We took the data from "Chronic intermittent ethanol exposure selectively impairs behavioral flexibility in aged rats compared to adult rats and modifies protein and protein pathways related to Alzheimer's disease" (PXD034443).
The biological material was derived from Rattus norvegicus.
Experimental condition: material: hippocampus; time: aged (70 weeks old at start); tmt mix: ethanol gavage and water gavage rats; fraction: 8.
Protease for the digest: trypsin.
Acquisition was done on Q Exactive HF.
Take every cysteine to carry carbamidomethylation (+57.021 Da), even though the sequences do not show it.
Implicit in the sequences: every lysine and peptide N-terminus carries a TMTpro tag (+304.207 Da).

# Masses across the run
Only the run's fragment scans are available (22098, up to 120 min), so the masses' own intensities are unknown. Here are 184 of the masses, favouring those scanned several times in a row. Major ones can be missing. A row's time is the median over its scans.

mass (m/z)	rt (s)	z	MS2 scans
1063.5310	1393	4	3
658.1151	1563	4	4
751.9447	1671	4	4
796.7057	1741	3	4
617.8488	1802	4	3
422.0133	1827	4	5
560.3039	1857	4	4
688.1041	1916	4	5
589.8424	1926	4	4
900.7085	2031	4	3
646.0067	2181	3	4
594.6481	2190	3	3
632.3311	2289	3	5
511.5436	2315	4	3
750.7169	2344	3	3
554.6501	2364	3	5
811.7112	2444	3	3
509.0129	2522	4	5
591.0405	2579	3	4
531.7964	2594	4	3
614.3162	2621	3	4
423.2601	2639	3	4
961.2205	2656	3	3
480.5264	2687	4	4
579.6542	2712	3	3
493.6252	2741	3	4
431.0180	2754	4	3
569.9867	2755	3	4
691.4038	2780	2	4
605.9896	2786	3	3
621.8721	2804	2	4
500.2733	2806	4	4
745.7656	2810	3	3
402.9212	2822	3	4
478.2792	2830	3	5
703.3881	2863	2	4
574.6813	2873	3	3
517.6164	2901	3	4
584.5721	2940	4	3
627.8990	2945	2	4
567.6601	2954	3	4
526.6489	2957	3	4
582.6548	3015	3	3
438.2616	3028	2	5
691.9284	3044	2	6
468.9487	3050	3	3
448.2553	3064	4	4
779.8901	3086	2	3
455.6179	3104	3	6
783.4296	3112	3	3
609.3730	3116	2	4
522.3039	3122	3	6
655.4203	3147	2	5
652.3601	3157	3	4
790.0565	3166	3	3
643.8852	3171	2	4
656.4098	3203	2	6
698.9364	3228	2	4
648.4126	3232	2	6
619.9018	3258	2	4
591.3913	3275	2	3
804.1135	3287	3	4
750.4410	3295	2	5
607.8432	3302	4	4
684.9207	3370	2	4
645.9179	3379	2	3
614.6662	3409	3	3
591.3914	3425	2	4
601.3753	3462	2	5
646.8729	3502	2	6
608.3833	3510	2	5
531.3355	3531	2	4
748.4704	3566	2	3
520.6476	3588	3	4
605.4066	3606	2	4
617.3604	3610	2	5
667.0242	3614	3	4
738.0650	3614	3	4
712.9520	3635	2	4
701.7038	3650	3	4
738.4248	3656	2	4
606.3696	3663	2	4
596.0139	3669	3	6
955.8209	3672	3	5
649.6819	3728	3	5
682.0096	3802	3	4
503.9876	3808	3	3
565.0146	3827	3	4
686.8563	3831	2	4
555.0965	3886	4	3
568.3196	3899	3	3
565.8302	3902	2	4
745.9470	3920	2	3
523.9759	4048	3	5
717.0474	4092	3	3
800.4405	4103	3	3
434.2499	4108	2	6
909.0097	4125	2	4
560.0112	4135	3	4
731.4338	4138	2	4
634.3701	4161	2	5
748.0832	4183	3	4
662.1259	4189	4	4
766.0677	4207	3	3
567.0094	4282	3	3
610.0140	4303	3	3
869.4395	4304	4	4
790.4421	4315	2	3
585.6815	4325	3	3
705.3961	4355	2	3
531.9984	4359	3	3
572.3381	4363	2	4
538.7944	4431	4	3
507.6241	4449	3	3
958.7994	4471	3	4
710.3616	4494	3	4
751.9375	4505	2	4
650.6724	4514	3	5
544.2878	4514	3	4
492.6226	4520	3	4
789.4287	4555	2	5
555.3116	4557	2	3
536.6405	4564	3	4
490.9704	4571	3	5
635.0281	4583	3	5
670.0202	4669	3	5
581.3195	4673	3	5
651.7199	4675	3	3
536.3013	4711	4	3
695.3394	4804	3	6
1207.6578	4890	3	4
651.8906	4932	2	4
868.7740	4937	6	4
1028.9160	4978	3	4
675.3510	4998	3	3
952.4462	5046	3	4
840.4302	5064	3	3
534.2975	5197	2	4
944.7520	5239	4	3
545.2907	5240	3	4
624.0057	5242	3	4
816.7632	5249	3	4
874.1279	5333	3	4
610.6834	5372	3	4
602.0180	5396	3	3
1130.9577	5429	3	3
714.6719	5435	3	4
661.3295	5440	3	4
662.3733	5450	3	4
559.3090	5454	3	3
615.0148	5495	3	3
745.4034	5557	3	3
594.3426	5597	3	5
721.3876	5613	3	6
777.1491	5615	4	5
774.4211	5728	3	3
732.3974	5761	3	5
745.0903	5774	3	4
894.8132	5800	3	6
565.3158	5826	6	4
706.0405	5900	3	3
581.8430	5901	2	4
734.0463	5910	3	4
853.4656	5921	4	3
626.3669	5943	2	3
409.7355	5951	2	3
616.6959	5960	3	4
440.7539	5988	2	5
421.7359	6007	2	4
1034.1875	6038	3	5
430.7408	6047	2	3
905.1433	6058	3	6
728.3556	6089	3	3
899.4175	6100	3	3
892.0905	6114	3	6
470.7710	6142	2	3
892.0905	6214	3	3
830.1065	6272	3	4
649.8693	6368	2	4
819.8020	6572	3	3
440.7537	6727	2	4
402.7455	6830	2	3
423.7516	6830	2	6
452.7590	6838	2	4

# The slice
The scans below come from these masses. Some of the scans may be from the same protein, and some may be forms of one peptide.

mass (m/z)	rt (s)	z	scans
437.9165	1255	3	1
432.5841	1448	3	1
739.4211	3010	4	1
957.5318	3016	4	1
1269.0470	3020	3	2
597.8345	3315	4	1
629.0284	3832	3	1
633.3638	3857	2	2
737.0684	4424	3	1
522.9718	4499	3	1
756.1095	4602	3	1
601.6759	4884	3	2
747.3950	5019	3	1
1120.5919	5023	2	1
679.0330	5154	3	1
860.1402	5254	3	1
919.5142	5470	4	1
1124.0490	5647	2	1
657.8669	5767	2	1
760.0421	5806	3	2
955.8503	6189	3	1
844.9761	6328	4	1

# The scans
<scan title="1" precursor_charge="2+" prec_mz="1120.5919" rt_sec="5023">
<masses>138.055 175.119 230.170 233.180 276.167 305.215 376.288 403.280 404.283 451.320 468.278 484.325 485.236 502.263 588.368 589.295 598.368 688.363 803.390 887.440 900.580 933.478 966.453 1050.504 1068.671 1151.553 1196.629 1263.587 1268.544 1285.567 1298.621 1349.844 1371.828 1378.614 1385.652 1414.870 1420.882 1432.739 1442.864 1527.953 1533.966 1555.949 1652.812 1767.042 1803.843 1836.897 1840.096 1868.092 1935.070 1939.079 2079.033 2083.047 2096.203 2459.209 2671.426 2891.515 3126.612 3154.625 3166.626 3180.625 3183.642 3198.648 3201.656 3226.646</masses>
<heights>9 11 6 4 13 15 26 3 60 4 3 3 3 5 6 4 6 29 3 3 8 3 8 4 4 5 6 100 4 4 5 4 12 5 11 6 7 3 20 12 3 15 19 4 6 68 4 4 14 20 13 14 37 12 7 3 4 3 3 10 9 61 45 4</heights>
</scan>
What each peak is: 175.119 (y1); 484.325 (y4); 598.368 (y5); 887.440 (y7); 1050.504 (y8); 1151.553 (y9); 1298.621 (y10); 1385.652 (y11); 1652.812 (y14); 1836.897 (y16); 404.283 (b1); 588.368 (b3); 376.288 (a1); 502.263 (PGISF internal); 305.215 (tag ion)
Proposed sequence: VPSPGISFTYCENPVLR
Assignment confidence: 99%
Protein: Plexin-B2 (Plxnb2, A6K7K6)

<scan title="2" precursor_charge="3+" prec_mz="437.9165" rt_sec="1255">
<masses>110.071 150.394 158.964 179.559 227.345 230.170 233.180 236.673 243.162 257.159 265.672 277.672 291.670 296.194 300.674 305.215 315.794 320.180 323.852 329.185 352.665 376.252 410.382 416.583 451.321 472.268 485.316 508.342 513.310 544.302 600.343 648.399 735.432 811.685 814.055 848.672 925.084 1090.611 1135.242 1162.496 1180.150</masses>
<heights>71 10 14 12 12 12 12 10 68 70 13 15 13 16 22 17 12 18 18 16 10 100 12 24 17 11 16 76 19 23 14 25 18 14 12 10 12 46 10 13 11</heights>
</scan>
What each peak is: 451.321 (y1); 508.342 (y2); 376.252 (b1); 513.310 (b2); 257.159 (b2++); 600.343 (b3); 300.674 (b3++); 329.185 (b4++); 648.399 (y4-CH4SO); 735.432 (y5-CH4SO); 291.670 (b3-H2O++); 320.180 (b4-H2O++); 485.316 (a2); 416.583 (precursor-CH4SO+++); 110.071 (imm H); 305.215 (tag ion)
Proposed sequence: AHSGM[Oxidation]GK
Assignment confidence: 99%
Protein: Synapsin-2 (Syn2, Q63537) (or a close relative)

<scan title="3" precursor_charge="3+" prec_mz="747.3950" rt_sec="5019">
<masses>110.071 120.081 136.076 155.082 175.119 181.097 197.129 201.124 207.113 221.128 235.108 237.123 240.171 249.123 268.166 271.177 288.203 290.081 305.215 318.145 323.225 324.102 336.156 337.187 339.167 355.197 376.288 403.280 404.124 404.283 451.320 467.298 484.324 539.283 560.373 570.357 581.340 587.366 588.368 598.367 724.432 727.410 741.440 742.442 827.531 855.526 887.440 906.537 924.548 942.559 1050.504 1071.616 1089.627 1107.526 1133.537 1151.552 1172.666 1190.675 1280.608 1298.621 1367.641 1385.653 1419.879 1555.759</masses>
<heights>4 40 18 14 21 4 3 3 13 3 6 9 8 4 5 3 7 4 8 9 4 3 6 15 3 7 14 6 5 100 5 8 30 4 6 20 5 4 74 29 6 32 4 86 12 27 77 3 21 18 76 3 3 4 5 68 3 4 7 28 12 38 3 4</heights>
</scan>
Same neutral mass as scan 1, in a different charge state and at about the same time. Shared peaks include scan 1's y1, y4, y5, y7, y8, y9, y10 and y11.
What each peak is: 175.119 (y1); 288.203 (y2); 484.324 (y4); 598.367 (y5); 727.410 (y6); 887.440 (y7); 1050.504 (y8); 1151.552 (y9); 1298.621 (y10); 1385.653 (y11); 1555.759 (y13); 404.283 (b1); 588.368 (b3); 742.442 (b5); 855.526 (b6); 942.559 (b7); 1089.627 (b8); 1190.675 (b9); 271.177 (y2-NH3); 467.298 (y4-NH3); 581.340 (y5-NH3); 1133.537 (y9-H2O); 1280.608 (y10-H2O); 1367.641 (y11-H2O); 570.357 (b3-H2O); 724.432 (b5-H2O); 924.548 (b7-H2O); 1071.616 (b8-H2O); 1172.666 (b9-H2O); 376.288 (a1); 560.373 (a3); 827.531 (a6); 155.082 (PG internal); 197.129 (PV internal); 201.124 (IS internal); 207.113 (SF-CO internal); 221.128 (FT-CO internal); 235.108 (SF internal); 249.123 (FT internal); 268.166 (PGI internal); 290.081 (CE internal); 318.145 (SFT-H2O internal); 324.102 (YC internal); 336.156 (SFT internal); 339.167 (PSPG internal); 355.197 (SPGI internal); 404.124 (CEN internal); 539.283 (PSPGIS internal); 120.081 (imm F); 136.076 (imm Y); 305.215 (tag ion)
Proposed sequence: VPSPGISFTYCENPVLR
Assignment confidence: 99%
Protein: Plexin-B2 (Plxnb2, A6K7K6)

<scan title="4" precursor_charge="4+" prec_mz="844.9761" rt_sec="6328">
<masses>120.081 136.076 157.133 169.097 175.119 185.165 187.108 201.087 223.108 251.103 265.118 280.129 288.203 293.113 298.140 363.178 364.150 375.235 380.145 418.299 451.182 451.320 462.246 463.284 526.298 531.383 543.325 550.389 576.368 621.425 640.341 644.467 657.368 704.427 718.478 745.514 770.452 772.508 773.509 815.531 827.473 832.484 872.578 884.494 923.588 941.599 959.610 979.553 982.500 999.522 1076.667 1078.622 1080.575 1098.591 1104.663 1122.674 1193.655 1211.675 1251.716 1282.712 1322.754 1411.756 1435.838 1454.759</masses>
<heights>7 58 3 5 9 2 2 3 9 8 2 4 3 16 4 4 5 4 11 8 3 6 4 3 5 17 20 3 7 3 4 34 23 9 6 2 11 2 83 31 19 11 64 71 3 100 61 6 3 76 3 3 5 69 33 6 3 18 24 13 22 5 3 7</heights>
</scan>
What each peak is: 451.320 (y1); 550.389 (y2); 621.425 (y3); 718.478 (y4); 815.531 (y5); 463.284 (b2); 576.368 (b3); 704.427 (b4); 832.484 (b5); 979.553 (b6); 1078.622 (b7); 1193.655 (b8); 1454.759 (b10); 120.081 (imm F)
Proposed sequence: GTLQQFVDNFFQSVLAPGHAVPPAVK isolated at M+1
Assignment confidence: 90%
Protein: Plexin-B2 (Plxnb2, A6K7K6)

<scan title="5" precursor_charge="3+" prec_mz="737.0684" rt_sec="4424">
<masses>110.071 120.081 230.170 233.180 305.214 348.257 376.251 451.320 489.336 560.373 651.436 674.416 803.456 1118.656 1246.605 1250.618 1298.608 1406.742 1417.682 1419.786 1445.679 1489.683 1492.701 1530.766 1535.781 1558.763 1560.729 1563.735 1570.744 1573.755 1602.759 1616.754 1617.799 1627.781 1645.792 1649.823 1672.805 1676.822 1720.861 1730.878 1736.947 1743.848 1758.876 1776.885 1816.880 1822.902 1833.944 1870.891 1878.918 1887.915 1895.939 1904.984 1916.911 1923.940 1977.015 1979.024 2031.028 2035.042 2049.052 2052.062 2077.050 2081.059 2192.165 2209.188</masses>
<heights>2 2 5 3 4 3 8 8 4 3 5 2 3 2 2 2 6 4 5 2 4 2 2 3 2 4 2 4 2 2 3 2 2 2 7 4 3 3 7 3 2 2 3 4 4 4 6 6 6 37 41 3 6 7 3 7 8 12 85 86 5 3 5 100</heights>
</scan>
What each peak is: none
Proposed sequence: no peptide assigned

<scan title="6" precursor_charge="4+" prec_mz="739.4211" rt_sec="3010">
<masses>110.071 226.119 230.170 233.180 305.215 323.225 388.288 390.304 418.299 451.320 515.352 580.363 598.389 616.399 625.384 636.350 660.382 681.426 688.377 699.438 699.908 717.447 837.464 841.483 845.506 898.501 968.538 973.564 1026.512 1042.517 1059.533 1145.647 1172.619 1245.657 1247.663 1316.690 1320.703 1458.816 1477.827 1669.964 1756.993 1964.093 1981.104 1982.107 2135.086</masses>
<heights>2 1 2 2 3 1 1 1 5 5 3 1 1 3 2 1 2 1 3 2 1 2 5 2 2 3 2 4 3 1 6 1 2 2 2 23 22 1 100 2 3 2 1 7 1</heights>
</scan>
What each peak is: 451.320 (y1); 625.384 (y3); 837.464 (y5); 699.908 (y7++); 1669.964 (y10); 1756.993 (y11); 1982.107 (y13); 515.352 (b2); 616.399 (b3); 717.447 (b4); 845.506 (b5); 973.564 (b6); 1964.093 (y13-H2O); 598.389 (b3-H2O); 699.438 (b4-H2O); 1477.827 (precursor++); 305.215 (tag ion)
Proposed sequence: PLTTQQPQSGTLKEPDSSK
Assignment confidence: 98%
Protein: Synapsin-2 (Syn2, Q63537)

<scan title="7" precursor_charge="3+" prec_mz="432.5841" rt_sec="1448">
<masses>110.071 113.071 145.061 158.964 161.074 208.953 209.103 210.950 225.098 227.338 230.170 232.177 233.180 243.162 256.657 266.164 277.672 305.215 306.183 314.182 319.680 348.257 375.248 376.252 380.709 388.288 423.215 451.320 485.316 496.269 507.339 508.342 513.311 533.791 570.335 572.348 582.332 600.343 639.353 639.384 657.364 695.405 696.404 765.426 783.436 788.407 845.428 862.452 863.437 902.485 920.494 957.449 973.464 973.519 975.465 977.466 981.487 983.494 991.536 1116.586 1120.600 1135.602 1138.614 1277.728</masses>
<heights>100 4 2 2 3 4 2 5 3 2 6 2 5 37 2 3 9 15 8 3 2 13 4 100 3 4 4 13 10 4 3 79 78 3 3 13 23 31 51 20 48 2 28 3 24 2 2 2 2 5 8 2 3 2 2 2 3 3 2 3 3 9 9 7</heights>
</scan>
Compared with scan 2, this peptide measures about 16.00 Da lighter. Recurring here: scan 2's b1, b2, b3, y1 and y2.
What each peak is: 451.320 (y1); 508.342 (y2); 639.384 (y3); 696.404 (y4); 783.436 (y5); 920.494 (y6); 376.252 (b1); 513.311 (b2); 600.343 (b3); 657.364 (b4); 788.407 (b5); 845.428 (b6); 423.215 (b6++); 765.426 (y5-H2O); 902.485 (y6-H2O); 582.332 (b3-H2O); 639.353 (b4-H2O); 348.257 (a1); 485.316 (a2); 572.348 (a3); 145.061 (SG internal); 225.098 (HS internal); 110.071 (imm H); 305.215 (tag ion)
Proposed sequence: AHSGMGK
Assignment confidence: 99%
Protein: Synapsin-2 (Syn2, Q63537) (or a close relative)

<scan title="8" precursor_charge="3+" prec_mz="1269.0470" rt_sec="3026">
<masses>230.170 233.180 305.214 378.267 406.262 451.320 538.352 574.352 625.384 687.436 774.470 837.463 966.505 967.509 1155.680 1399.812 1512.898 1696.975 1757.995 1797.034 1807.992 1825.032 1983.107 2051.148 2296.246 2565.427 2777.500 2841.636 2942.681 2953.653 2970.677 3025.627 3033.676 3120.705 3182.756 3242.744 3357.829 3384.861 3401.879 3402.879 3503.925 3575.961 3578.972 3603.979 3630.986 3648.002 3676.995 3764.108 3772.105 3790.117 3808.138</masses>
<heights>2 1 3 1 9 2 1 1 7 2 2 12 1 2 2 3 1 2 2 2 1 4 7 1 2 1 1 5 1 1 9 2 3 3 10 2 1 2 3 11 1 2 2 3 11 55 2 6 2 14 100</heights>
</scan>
Compared with scan 6, the neutral mass is about 850.46 Da heavier. Shared peaks include scan 6's y1, y3 and y5.
What each peak is: 451.320 (y1); 538.352 (y2); 625.384 (y3); 837.463 (y5); 966.505 (y6); 406.262 (b1); 574.352 (b3); 687.436 (b4); 774.470 (b5); 1155.680 (b8); 378.267 (a1); 305.214 (tag ion)
Proposed sequence: TPALSPQRPLTTQQPQSGTLKEPDSSK
Assignment confidence: 90%
Protein: Synapsin-2 (Syn2, Q63537)

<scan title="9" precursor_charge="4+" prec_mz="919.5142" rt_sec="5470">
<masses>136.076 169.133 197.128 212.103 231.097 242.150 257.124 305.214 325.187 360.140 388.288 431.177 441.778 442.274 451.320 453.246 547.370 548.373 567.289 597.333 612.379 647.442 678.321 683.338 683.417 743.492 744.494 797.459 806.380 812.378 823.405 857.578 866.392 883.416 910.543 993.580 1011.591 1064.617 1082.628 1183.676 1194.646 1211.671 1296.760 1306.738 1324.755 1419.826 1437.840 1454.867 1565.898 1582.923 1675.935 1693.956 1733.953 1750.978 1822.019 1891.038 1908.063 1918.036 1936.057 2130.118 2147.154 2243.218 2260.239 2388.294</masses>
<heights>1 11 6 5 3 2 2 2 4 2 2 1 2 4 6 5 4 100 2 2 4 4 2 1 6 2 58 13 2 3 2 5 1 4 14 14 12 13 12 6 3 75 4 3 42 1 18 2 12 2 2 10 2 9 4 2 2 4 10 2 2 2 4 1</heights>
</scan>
What each peak is: 451.320 (y1); 548.373 (y2); 647.442 (y3); 744.494 (y4); 857.578 (y5); 442.274 (b1); 612.379 (b3); 683.417 (b4); 797.459 (b5); 910.543 (b6); 1011.591 (b7); 1082.628 (b8); 1211.671 (b9); 1324.755 (b10); 1437.840 (b11); 1565.898 (b12); 1693.956 (b13); 1750.978 (b14); 1822.019 (b15); 1936.057 (b16); 2147.154 (b18); 2260.239 (b19); 2388.294 (b20); 1194.646 (b20++); 993.580 (b7-H2O); 1064.617 (b8-H2O); 597.333 (b9-H2O++); 1306.738 (b10-H2O); 1419.826 (b11-H2O); 1675.935 (b13-H2O); 1733.953 (b14-NH3); 1918.036 (b16-H2O); 2130.118 (b18-NH3); 2243.218 (b19-NH3); 1183.676 (a9); 1296.760 (a10); 1908.063 (a16); 169.133 (PV-CO internal); 197.128 (PV internal); 212.103 (NP internal); 231.097 (TE internal); 242.150 (LQ internal); 257.124 (QQ internal); 325.187 (PNL internal); 360.140 (TEE internal); 431.177 (TEEA internal); 453.246 (PNLQ internal); 683.338 (PNLQTE internal); 305.214 (tag ion)
Proposed sequence: HGLANLTAELLQQGANPNLQTEEALPVPK
Assignment confidence: 99%
Protein: Ankyrin repeat and FYVE domain containing 1 (Ankfy1, A0A8I5Y6Q8)

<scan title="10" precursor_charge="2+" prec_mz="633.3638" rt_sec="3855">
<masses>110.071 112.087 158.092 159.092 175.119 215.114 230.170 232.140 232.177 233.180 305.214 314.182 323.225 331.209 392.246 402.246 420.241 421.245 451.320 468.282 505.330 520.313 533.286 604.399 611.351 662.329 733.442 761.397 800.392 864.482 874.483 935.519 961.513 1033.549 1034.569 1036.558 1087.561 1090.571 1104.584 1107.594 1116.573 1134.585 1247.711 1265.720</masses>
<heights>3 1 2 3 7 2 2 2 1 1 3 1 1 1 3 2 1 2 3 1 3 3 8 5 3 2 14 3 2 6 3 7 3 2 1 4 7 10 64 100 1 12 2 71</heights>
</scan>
What each peak is: 175.119 (y1); 232.140 (y2); 331.209 (y3); 402.246 (y4); 533.286 (y5); 662.329 (y6); 761.397 (y7); 874.483 (y8); 392.246 (b1); 505.330 (b2); 604.399 (b3); 733.442 (b4); 864.482 (b5); 935.519 (b6); 158.092 (y1-NH3); 215.114 (y2-NH3); 314.182 (y3-NH3); 1265.720 (precursor); 112.087 (imm R-NH3); 305.214 (tag ion)
Proposed sequence: SLVEMAVGR
Assignment confidence: 99%
Protein: Dual specificity mitogen-activated protein kinase kinase 1 (Map2k1, Q01986)

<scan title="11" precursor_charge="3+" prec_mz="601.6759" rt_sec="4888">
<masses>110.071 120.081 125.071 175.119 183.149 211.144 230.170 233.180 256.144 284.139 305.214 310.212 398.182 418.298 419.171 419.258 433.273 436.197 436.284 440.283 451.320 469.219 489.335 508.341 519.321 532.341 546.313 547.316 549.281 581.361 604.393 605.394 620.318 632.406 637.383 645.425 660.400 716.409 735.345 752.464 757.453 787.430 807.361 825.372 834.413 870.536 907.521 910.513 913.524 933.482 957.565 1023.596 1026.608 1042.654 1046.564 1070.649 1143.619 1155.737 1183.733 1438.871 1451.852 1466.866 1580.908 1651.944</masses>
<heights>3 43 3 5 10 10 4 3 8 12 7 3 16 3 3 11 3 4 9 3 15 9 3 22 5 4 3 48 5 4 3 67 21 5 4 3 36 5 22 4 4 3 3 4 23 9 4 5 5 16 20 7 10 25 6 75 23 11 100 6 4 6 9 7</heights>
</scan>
What each peak is: 175.119 (y1); 436.197 (y3); 549.281 (y4); 620.318 (y5); 735.345 (y6); 834.413 (y7); 933.482 (y8); 1046.564 (y9); 1143.619 (y10); 419.258 (b1); 547.316 (b2); 660.400 (b3); 757.453 (b4); 870.536 (b5); 419.171 (y3-NH3); 519.321 (a2); 632.406 (a3); 310.212 (PLV internal); 305.214 (tag ion)
Proposed sequence: NQLPLVVDAICTR
Assignment confidence: 99%
Protein: Ankyrin repeat and FYVE domain containing 1 (Ankfy1, A0A8I5Y6Q8)

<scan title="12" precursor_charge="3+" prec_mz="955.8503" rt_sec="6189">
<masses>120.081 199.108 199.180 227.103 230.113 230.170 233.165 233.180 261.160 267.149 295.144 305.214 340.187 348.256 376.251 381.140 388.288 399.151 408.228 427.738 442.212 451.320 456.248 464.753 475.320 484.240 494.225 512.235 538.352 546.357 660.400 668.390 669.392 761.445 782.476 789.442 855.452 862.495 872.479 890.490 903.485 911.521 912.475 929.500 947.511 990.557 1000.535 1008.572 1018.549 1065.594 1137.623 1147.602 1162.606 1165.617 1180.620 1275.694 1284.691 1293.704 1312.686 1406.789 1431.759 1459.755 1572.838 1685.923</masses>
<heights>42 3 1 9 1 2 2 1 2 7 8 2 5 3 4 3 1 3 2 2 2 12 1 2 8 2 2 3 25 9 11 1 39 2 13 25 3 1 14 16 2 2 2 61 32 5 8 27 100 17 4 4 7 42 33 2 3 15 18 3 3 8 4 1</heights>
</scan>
What each peak is: 451.320 (y1); 538.352 (y2); 669.392 (y3); 782.476 (y4); 911.521 (y5); 1008.572 (y6); 1065.594 (y7); 1180.620 (y8); 1293.704 (y9); 1406.789 (y10); 376.251 (b1); 475.320 (b2); 546.357 (b3); 660.400 (b4); 789.442 (b5); 890.490 (b6); 947.511 (b7); 1018.549 (b8); 1165.617 (b9); 1312.686 (b10); 1459.755 (b11); 1572.838 (b12); 1685.923 (b13); 990.557 (y6-H2O); 1162.606 (y8-H2O); 1275.694 (y9-H2O); 872.479 (b6-H2O); 929.500 (b7-H2O); 1000.535 (b8-H2O); 1147.602 (b9-H2O); 348.256 (a1); 761.445 (a5); 862.495 (a6); 1137.623 (a9); 1284.691 (a10); 1431.759 (a11); 199.108 (PE-CO internal); 227.103 (PE internal); 230.113 (TGA internal); 233.165 (FL-CO internal); 261.160 (FL internal); 267.149 (FF-CO internal); 295.144 (FF internal); 340.187 (PEI internal); 399.151 (N[Deamidated]GPE internal); 408.228 (FFL internal); 442.212 (FFF internal); 120.081 (imm F); 305.214 (tag ion)
Proposed sequence: AVANETGAFFFLIN[Deamidated]GPEIMSK
Assignment confidence: 99%
Protein: Transitional endoplasmic reticulum ATPase (Vcp, P46462)

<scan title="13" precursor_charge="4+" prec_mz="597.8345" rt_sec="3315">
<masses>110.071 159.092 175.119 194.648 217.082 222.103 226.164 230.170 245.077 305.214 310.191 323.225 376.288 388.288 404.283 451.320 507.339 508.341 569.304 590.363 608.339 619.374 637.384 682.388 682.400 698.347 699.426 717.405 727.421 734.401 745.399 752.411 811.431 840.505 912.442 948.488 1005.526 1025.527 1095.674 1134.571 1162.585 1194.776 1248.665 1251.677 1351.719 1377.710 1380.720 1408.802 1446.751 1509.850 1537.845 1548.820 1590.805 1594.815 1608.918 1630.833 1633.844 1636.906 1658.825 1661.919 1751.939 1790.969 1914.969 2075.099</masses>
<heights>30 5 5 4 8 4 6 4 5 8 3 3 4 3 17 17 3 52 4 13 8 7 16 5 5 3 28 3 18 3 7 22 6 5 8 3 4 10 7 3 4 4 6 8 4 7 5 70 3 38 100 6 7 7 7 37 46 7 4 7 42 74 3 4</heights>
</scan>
What each peak is: 451.320 (y1); 226.164 (y1++); 508.341 (y2); 637.384 (y3); 752.411 (y4); 1548.820 (y11); 404.283 (b1); 590.363 (b2); 727.421 (b3); 840.505 (b4); 1095.674 (b6); 1408.802 (b9); 1537.845 (b10); 1636.906 (b11); 1751.939 (b12); 619.374 (y3-H2O); 310.191 (y3-H2O++); 734.401 (y4-H2O); 376.288 (a1); 699.426 (a3); 1509.850 (a10); 1608.918 (a11); 217.082 (TD internal); 245.077 (DE internal); 110.071 (imm H); 159.092 (imm W); 305.214 (tag ion)
Proposed sequence: VWHLVRPTDEVDEGK
Assignment confidence: 99%
Protein: Plexin-B2 (Plxnb2, A6K7K6)

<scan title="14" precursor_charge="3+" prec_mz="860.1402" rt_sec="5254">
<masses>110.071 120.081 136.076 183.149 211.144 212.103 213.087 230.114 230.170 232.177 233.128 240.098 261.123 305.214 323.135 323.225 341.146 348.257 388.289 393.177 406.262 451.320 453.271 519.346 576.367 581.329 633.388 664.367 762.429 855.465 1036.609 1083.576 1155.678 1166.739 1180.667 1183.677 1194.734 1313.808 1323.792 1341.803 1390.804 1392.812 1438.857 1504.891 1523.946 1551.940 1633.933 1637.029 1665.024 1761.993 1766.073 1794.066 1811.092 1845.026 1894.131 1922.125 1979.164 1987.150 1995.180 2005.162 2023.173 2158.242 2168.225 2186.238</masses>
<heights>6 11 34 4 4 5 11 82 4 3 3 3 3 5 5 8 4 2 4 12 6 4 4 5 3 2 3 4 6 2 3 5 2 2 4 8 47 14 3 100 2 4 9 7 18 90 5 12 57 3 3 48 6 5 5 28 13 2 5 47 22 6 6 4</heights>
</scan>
What each peak is: 230.114 (y2); 393.177 (y3); 406.262 (b1); 519.346 (b2); 576.367 (b3); 633.388 (b4); 762.429 (b5); 1194.734 (b6); 1341.803 (b7); 1438.857 (b8); 1551.940 (b9); 1665.024 (b10); 1794.066 (b11); 1922.125 (b12); 2023.173 (b13); 2186.238 (b14); 212.103 (y2-H2O); 213.087 (y2-NH3); 1323.792 (b7-H2O); 2005.162 (b13-H2O); 2168.225 (b14-H2O); 1166.739 (a6); 1313.808 (a7); 1523.946 (a9); 1637.029 (a10); 1766.073 (a11); 1894.131 (a12); 1995.180 (a13); 2158.242 (a14); 183.149 (PL-CO internal); 211.144 (PL internal); 233.128 (YP-CO internal); 261.123 (YP internal); 453.271 (PLIE internal); 581.329 (PLIEQ internal); 120.081 (imm F); 136.076 (imm Y); 305.214 (tag ion)
Proposed sequence: TLGGEKFPLIEQTYYPN
Assignment confidence: 99%
Protein: Synapsin-2 (Syn2, Q63537)

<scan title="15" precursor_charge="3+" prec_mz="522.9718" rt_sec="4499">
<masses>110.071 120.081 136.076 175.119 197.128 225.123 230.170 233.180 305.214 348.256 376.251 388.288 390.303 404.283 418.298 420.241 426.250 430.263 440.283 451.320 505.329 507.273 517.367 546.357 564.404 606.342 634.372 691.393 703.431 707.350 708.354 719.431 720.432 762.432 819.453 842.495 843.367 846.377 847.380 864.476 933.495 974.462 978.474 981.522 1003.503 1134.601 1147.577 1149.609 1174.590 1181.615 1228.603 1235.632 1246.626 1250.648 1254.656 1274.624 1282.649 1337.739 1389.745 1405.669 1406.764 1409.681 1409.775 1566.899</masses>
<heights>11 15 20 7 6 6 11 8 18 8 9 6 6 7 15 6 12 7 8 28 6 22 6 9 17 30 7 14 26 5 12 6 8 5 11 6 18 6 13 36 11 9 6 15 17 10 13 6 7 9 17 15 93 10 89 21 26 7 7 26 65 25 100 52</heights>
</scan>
What each peak is: 451.320 (y1); 564.404 (y2); 842.495 (y4); 1149.609 (y7); 418.298 (b1); 1003.503 (b6); 390.303 (a1); 1566.899 (precursor); 136.076 (imm Y); 305.214 (tag ion)
Proposed sequence: ILGDYDIK with a sodium ion in place of a proton (+21.982 Da) (unlocalised)
Assignment confidence: 40%
Protein: Synapsin-2 (Syn2, Q63537), if the peptide is right

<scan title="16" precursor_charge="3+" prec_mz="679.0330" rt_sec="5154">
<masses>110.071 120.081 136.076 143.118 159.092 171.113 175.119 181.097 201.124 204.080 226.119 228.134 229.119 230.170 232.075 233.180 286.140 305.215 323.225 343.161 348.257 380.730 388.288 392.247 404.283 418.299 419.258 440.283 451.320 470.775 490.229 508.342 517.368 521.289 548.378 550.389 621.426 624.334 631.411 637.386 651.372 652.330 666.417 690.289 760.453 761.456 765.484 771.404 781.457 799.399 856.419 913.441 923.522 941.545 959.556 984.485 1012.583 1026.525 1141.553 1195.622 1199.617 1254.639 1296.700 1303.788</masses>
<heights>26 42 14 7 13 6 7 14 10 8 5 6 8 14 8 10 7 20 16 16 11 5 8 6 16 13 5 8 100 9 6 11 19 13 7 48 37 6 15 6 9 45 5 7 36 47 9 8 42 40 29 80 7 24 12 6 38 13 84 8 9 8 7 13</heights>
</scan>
What each peak is: 451.320 (y1); 550.389 (y2); 621.426 (y3); 781.457 (y4); 392.247 (b1); 521.289 (b2); 652.330 (b3); 799.399 (b4); 856.419 (b5); 913.441 (b6); 1026.525 (b7); 1141.553 (b8); 1254.639 (b9); 624.334 (a3); 771.404 (a4); 143.118 (GL-CO internal); 171.113 (GL internal); 201.124 (LD-CO internal); 204.080 (CA-CO internal); 228.134 (GGL internal); 229.119 (LD internal); 232.075 (CA internal); 286.140 (GLD internal); 343.161 (GGLD internal); 120.081 (imm F); 305.215 (tag ion)
Proposed sequence: SEMFGGLDICAVK
Assignment confidence: 99%
Protein: Synapsin-2 (Syn2, Q63537) (or a close relative)

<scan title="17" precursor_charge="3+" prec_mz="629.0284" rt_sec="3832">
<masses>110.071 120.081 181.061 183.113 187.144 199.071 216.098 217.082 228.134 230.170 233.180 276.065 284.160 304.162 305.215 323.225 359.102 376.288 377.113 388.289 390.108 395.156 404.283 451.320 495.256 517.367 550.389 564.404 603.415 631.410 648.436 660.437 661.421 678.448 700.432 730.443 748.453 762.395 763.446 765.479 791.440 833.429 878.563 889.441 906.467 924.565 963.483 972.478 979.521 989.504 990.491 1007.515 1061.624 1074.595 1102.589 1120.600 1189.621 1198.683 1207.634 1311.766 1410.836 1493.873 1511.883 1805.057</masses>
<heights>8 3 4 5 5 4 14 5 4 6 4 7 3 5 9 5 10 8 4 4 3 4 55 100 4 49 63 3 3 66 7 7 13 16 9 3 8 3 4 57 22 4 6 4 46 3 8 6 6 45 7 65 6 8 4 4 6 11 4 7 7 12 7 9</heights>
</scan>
What each peak is: 451.320 (y1); 550.389 (y2); 678.448 (y3); 765.479 (y4); 878.563 (y5); 404.283 (b1); 517.367 (b2); 631.410 (b3); 791.440 (b4); 906.467 (b5); 1007.515 (b6); 1120.600 (b7); 1207.634 (b8); 660.437 (y3-H2O); 661.421 (y3-NH3); 748.453 (y4-NH3); 889.441 (b5-NH3); 989.504 (b6-H2O); 990.491 (b6-NH3); 1102.589 (b7-H2O); 1189.621 (b8-H2O); 376.288 (a1); 603.415 (a3); 763.446 (a4); 979.521 (a6); 199.071 (DT-H2O internal); 216.098 (SQ internal); 217.082 (DT internal); 228.134 (LN internal); 276.065 (CD internal); 359.102 (CDT-H2O internal); 377.113 (CDT internal); 390.108 (NCD internal); 305.215 (tag ion)
Proposed sequence: VLNCDTISQVK
Assignment confidence: 99%
Protein: Plexin-B2 (Plxnb2, A6K7K6)

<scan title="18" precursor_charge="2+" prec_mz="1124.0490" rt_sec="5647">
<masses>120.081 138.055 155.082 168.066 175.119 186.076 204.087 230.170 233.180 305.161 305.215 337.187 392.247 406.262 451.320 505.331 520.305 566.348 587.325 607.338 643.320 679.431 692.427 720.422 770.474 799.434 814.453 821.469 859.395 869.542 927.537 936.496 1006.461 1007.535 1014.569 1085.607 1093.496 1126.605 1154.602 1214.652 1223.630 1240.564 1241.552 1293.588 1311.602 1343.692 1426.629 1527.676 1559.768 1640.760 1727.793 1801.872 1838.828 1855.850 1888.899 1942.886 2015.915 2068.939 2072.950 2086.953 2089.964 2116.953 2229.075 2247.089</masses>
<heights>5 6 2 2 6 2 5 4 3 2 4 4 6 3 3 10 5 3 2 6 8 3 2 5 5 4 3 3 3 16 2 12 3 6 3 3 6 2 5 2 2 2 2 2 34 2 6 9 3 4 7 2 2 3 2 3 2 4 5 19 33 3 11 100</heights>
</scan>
What each peak is: 175.119 (y1); 643.320 (y5); 859.395 (y7); 1006.461 (y8); 1093.496 (y9); 1240.564 (y10); 1311.602 (y11); 1426.629 (y12); 1527.676 (y13); 1640.760 (y14); 1727.793 (y15); 1855.850 (y16); 392.247 (b1); 520.305 (b2); 607.338 (b3); 720.422 (b4); 821.469 (b5); 936.496 (b6); 1007.535 (b7); 1154.602 (b8); 305.161 (y2-NH3); 1293.588 (y11-H2O); 1838.828 (y16-NH3); 1223.630 (b9-H2O); 692.427 (a4); 1126.605 (a8); 2247.089 (precursor); 120.081 (imm F); 305.215 (tag ion)
Proposed sequence: SQSLTN[Deamidated]AFSFSESSFFR
Assignment confidence: 99%
Protein: Synapsin-2 (Syn2, Q63537)

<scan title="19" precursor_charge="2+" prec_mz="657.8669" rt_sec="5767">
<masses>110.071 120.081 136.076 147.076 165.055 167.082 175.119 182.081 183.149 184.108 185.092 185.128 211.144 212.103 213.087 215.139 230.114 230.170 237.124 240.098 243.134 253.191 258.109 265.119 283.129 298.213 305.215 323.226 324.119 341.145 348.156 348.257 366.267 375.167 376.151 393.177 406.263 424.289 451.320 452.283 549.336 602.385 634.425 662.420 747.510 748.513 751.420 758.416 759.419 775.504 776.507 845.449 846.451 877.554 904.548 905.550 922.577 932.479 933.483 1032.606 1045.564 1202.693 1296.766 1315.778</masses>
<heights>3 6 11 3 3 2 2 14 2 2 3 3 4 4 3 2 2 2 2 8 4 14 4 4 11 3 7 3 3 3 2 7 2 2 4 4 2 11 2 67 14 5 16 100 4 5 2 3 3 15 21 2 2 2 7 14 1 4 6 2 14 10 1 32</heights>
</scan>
What each peak is: 182.081 (y1); 283.129 (y2); 452.283 (b1); 549.336 (b2); 662.420 (b3); 775.504 (b4); 904.548 (b5); 1032.606 (b6); 265.119 (y2-H2O); 393.177 (y3-H2O); 845.449 (y7-H2O); 424.289 (a1); 634.425 (a3); 747.510 (a4); 183.149 (PL-CO internal); 211.144 (PL internal); 212.103 (QT-H2O internal); 215.139 (IE-CO internal); 230.114 (QT internal); 240.098 (EQ-H2O internal); 243.134 (IE internal); 258.109 (EQ internal); 120.081 (imm F); 136.076 (imm Y); 305.215 (tag ion)
Proposed sequence: FPLIEQTY
Assignment confidence: 99%
Protein: Synapsin-2 (Syn2, Q63537)

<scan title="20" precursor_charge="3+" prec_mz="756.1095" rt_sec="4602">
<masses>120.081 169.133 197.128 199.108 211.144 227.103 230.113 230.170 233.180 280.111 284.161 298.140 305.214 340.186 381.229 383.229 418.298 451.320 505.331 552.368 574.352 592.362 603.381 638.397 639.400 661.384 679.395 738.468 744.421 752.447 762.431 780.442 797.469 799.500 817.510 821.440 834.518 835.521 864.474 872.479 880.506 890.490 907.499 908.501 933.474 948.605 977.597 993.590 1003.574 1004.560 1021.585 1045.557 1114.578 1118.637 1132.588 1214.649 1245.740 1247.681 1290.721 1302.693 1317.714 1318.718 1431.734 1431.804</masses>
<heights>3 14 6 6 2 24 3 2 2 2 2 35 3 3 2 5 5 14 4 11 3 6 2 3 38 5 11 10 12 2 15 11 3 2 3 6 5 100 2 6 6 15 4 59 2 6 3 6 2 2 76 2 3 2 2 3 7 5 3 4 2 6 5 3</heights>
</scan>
What each peak is: 451.320 (y1); 552.368 (y2); 639.400 (y3); 738.468 (y4); 835.521 (y5); 948.605 (y6); 1245.740 (y9); 418.298 (b1); 505.331 (b2); 592.362 (b3); 679.395 (b4); 780.442 (b5); 908.501 (b6); 1021.585 (b7); 1118.637 (b8); 1247.681 (b9); 1318.718 (b10); 1431.804 (b11); 817.510 (y5-H2O); 574.352 (b3-H2O); 661.384 (b4-H2O); 762.431 (b5-H2O); 890.490 (b6-H2O); 1003.574 (b7-H2O); 1004.560 (b7-NH3); 752.447 (a5); 880.506 (a6); 993.590 (a7); 1290.721 (a10); 169.133 (PV-CO internal); 197.128 (PV internal); 199.108 (PE-CO internal); 211.144 (LP internal); 227.103 (PE internal); 230.113 (TQ internal); 284.161 (PVS internal); 298.140 (PEA internal); 340.186 (LPE internal); 305.214 (tag ion)
Proposed sequence: LSSSTQLPEALPVSTK
Assignment confidence: 99%
Protein: Calcium-independent phospholipase A2-gamma (Pnpla8, D3ZRC4)

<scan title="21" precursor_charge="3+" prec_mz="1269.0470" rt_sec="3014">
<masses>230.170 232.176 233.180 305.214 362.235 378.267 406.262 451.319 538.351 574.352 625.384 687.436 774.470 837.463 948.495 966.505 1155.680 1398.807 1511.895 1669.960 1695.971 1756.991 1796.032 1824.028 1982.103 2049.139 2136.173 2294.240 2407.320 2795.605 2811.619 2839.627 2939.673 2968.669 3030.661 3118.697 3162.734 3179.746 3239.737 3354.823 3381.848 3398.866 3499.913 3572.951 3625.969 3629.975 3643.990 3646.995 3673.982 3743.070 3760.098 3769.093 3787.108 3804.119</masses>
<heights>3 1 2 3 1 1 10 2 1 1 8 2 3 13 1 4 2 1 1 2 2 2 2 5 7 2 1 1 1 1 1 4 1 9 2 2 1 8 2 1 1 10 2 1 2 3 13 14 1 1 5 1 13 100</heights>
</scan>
The same precursor as scan 8 and at about the same time. Shared peaks include scan 8's b4, b5, b8, y1, y2, y3, y5 and y6.
What each peak is: 451.319 (y1); 538.351 (y2); 625.384 (y3); 837.463 (y5); 966.505 (y6); 1398.807 (y7); 1511.895 (y8); 1669.960 (y10); 1756.991 (y11); 1982.103 (y13); 3118.697 (y23); 406.262 (b1); 574.352 (b3); 687.436 (b4); 774.470 (b5); 1155.680 (b8); 1695.971 (b13); 1824.028 (b14); 2049.139 (b16); 2136.173 (b17); 2294.240 (b19); 2407.320 (b20); 2839.627 (b21); 2968.669 (b22); 3354.823 (b26); 948.495 (y6-H2O); 3381.848 (y26-H2O); 3162.734 (b24-H2O); 378.267 (a1); 1796.032 (a14); 2811.619 (a21); 305.214 (tag ion)
Proposed sequence: TPALSPQRPLTTQQPQSGTLKEPDSSK
Assignment confidence: 99%
Protein: Synapsin-2 (Syn2, Q63537)

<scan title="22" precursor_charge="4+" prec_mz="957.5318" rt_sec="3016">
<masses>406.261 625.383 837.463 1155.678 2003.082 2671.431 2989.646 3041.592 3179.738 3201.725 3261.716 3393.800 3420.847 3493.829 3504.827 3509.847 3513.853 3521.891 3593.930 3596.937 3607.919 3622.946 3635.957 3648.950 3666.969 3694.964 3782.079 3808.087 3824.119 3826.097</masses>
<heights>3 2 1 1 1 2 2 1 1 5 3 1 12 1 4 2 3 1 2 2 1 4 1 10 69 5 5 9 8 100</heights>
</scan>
What each peak is: 625.383 (y3); 837.463 (y5); 406.261 (b1); 1155.678 (b8)
Proposed sequence: TPALSPQRPLTTQQPQSGTLKEPDSSK + a sodium ion in place of a proton (+21.982 Da) (site open)
Assignment confidence: 40%
Protein: Synapsin-2 (Syn2, Q63537), if the peptide is right

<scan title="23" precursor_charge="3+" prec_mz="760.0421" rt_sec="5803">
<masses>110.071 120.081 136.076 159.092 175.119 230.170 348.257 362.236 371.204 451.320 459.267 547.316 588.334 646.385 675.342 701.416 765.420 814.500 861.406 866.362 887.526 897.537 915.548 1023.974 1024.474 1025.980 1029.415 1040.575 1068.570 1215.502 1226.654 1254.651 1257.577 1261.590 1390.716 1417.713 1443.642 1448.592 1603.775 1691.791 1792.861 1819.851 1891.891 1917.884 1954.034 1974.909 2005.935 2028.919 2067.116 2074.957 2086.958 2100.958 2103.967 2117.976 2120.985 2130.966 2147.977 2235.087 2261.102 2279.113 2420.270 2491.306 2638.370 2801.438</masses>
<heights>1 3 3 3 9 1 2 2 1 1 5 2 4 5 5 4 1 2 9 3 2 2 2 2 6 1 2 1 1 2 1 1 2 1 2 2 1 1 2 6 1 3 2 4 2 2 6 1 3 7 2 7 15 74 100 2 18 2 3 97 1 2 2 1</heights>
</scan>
What each peak is: none
Proposed sequence: no peptide assigned

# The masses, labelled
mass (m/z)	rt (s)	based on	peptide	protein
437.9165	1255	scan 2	AHSGM[Oxidation]GK	Syn2 (or a close relative)
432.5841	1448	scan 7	AHSGMGK	Syn2 (or a close relative)
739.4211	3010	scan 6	PLTTQQPQSGTLKEPDSSK	Syn2
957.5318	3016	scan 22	TPALSPQRPLTTQQPQSGTLKEPDSSK with a sodium ion in place of a proton (+21.982 Da) (unlocalised) (only a guess)	Syn2, if the peptide is right
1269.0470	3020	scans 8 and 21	TPALSPQRPLTTQQPQSGTLKEPDSSK	Syn2
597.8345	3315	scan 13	VWHLVRPTDEVDEGK	Plxnb2
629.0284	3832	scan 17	VLNCDTISQVK	Plxnb2
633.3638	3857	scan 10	SLVEMAVGR	Map2k1
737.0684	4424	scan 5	unknown	-
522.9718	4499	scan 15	ILGDYDIK and a sodium ion in place of a proton (+21.982 Da), position not fixed by the fragments (only a guess)	Syn2, if the peptide is right
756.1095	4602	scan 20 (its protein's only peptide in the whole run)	LSSSTQLPEALPVSTK	Pnpla8 (rests on one peptide)
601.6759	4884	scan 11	NQLPLVVDAICTR	Ankfy1
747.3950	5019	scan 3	VPSPGISFTYCENPVLR	Plxnb2
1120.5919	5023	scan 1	VPSPGISFTYCENPVLR	Plxnb2
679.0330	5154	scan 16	SEMFGGLDICAVK	Syn2 (or a close relative)
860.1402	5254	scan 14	TLGGEKFPLIEQTYYPN	Syn2
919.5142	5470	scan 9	HGLANLTAELLQQGANPNLQTEEALPVPK	Ankfy1
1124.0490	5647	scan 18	SQSLTN[Deamidated]AFSFSESSFFR	Syn2
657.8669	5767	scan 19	FPLIEQTY	Syn2
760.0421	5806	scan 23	unknown	-
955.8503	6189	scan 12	AVANETGAFFFLIN[Deamidated]GPEIMSK	Vcp
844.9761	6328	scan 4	GTLQQFVDNFFQSVLAPGHAVPPAVK isolated at M+1	Plxnb2

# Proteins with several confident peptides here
- Scans 1, 3, 4, 13 and 17: 4 peptides of Plexin-B2 (Plxnb2, A6K7K6). These scans cover residues 973-989, 1484-1494, 1591-1605 and 1633-1658 of its 1841 residues.
- Scans 2, 6, 7, 8, 14, 16, 18, 19 and 21: 7 peptides of Synapsin-2 (Syn2, Q63537). These scans cover residues 239-255, 274-280, 362-374, 422-448 and 544-560 of its 586 residues. 2 of the peptides could also come from a close relative. Scans 15 and 22 may belong here too.
- Scans 9 and 11: 2 peptides of Ankyrin repeat and FYVE domain containing 1 (Ankfy1, A0A8I5Y6Q8). These scans cover residues 511-539 and 675-687 of its 1179 residues.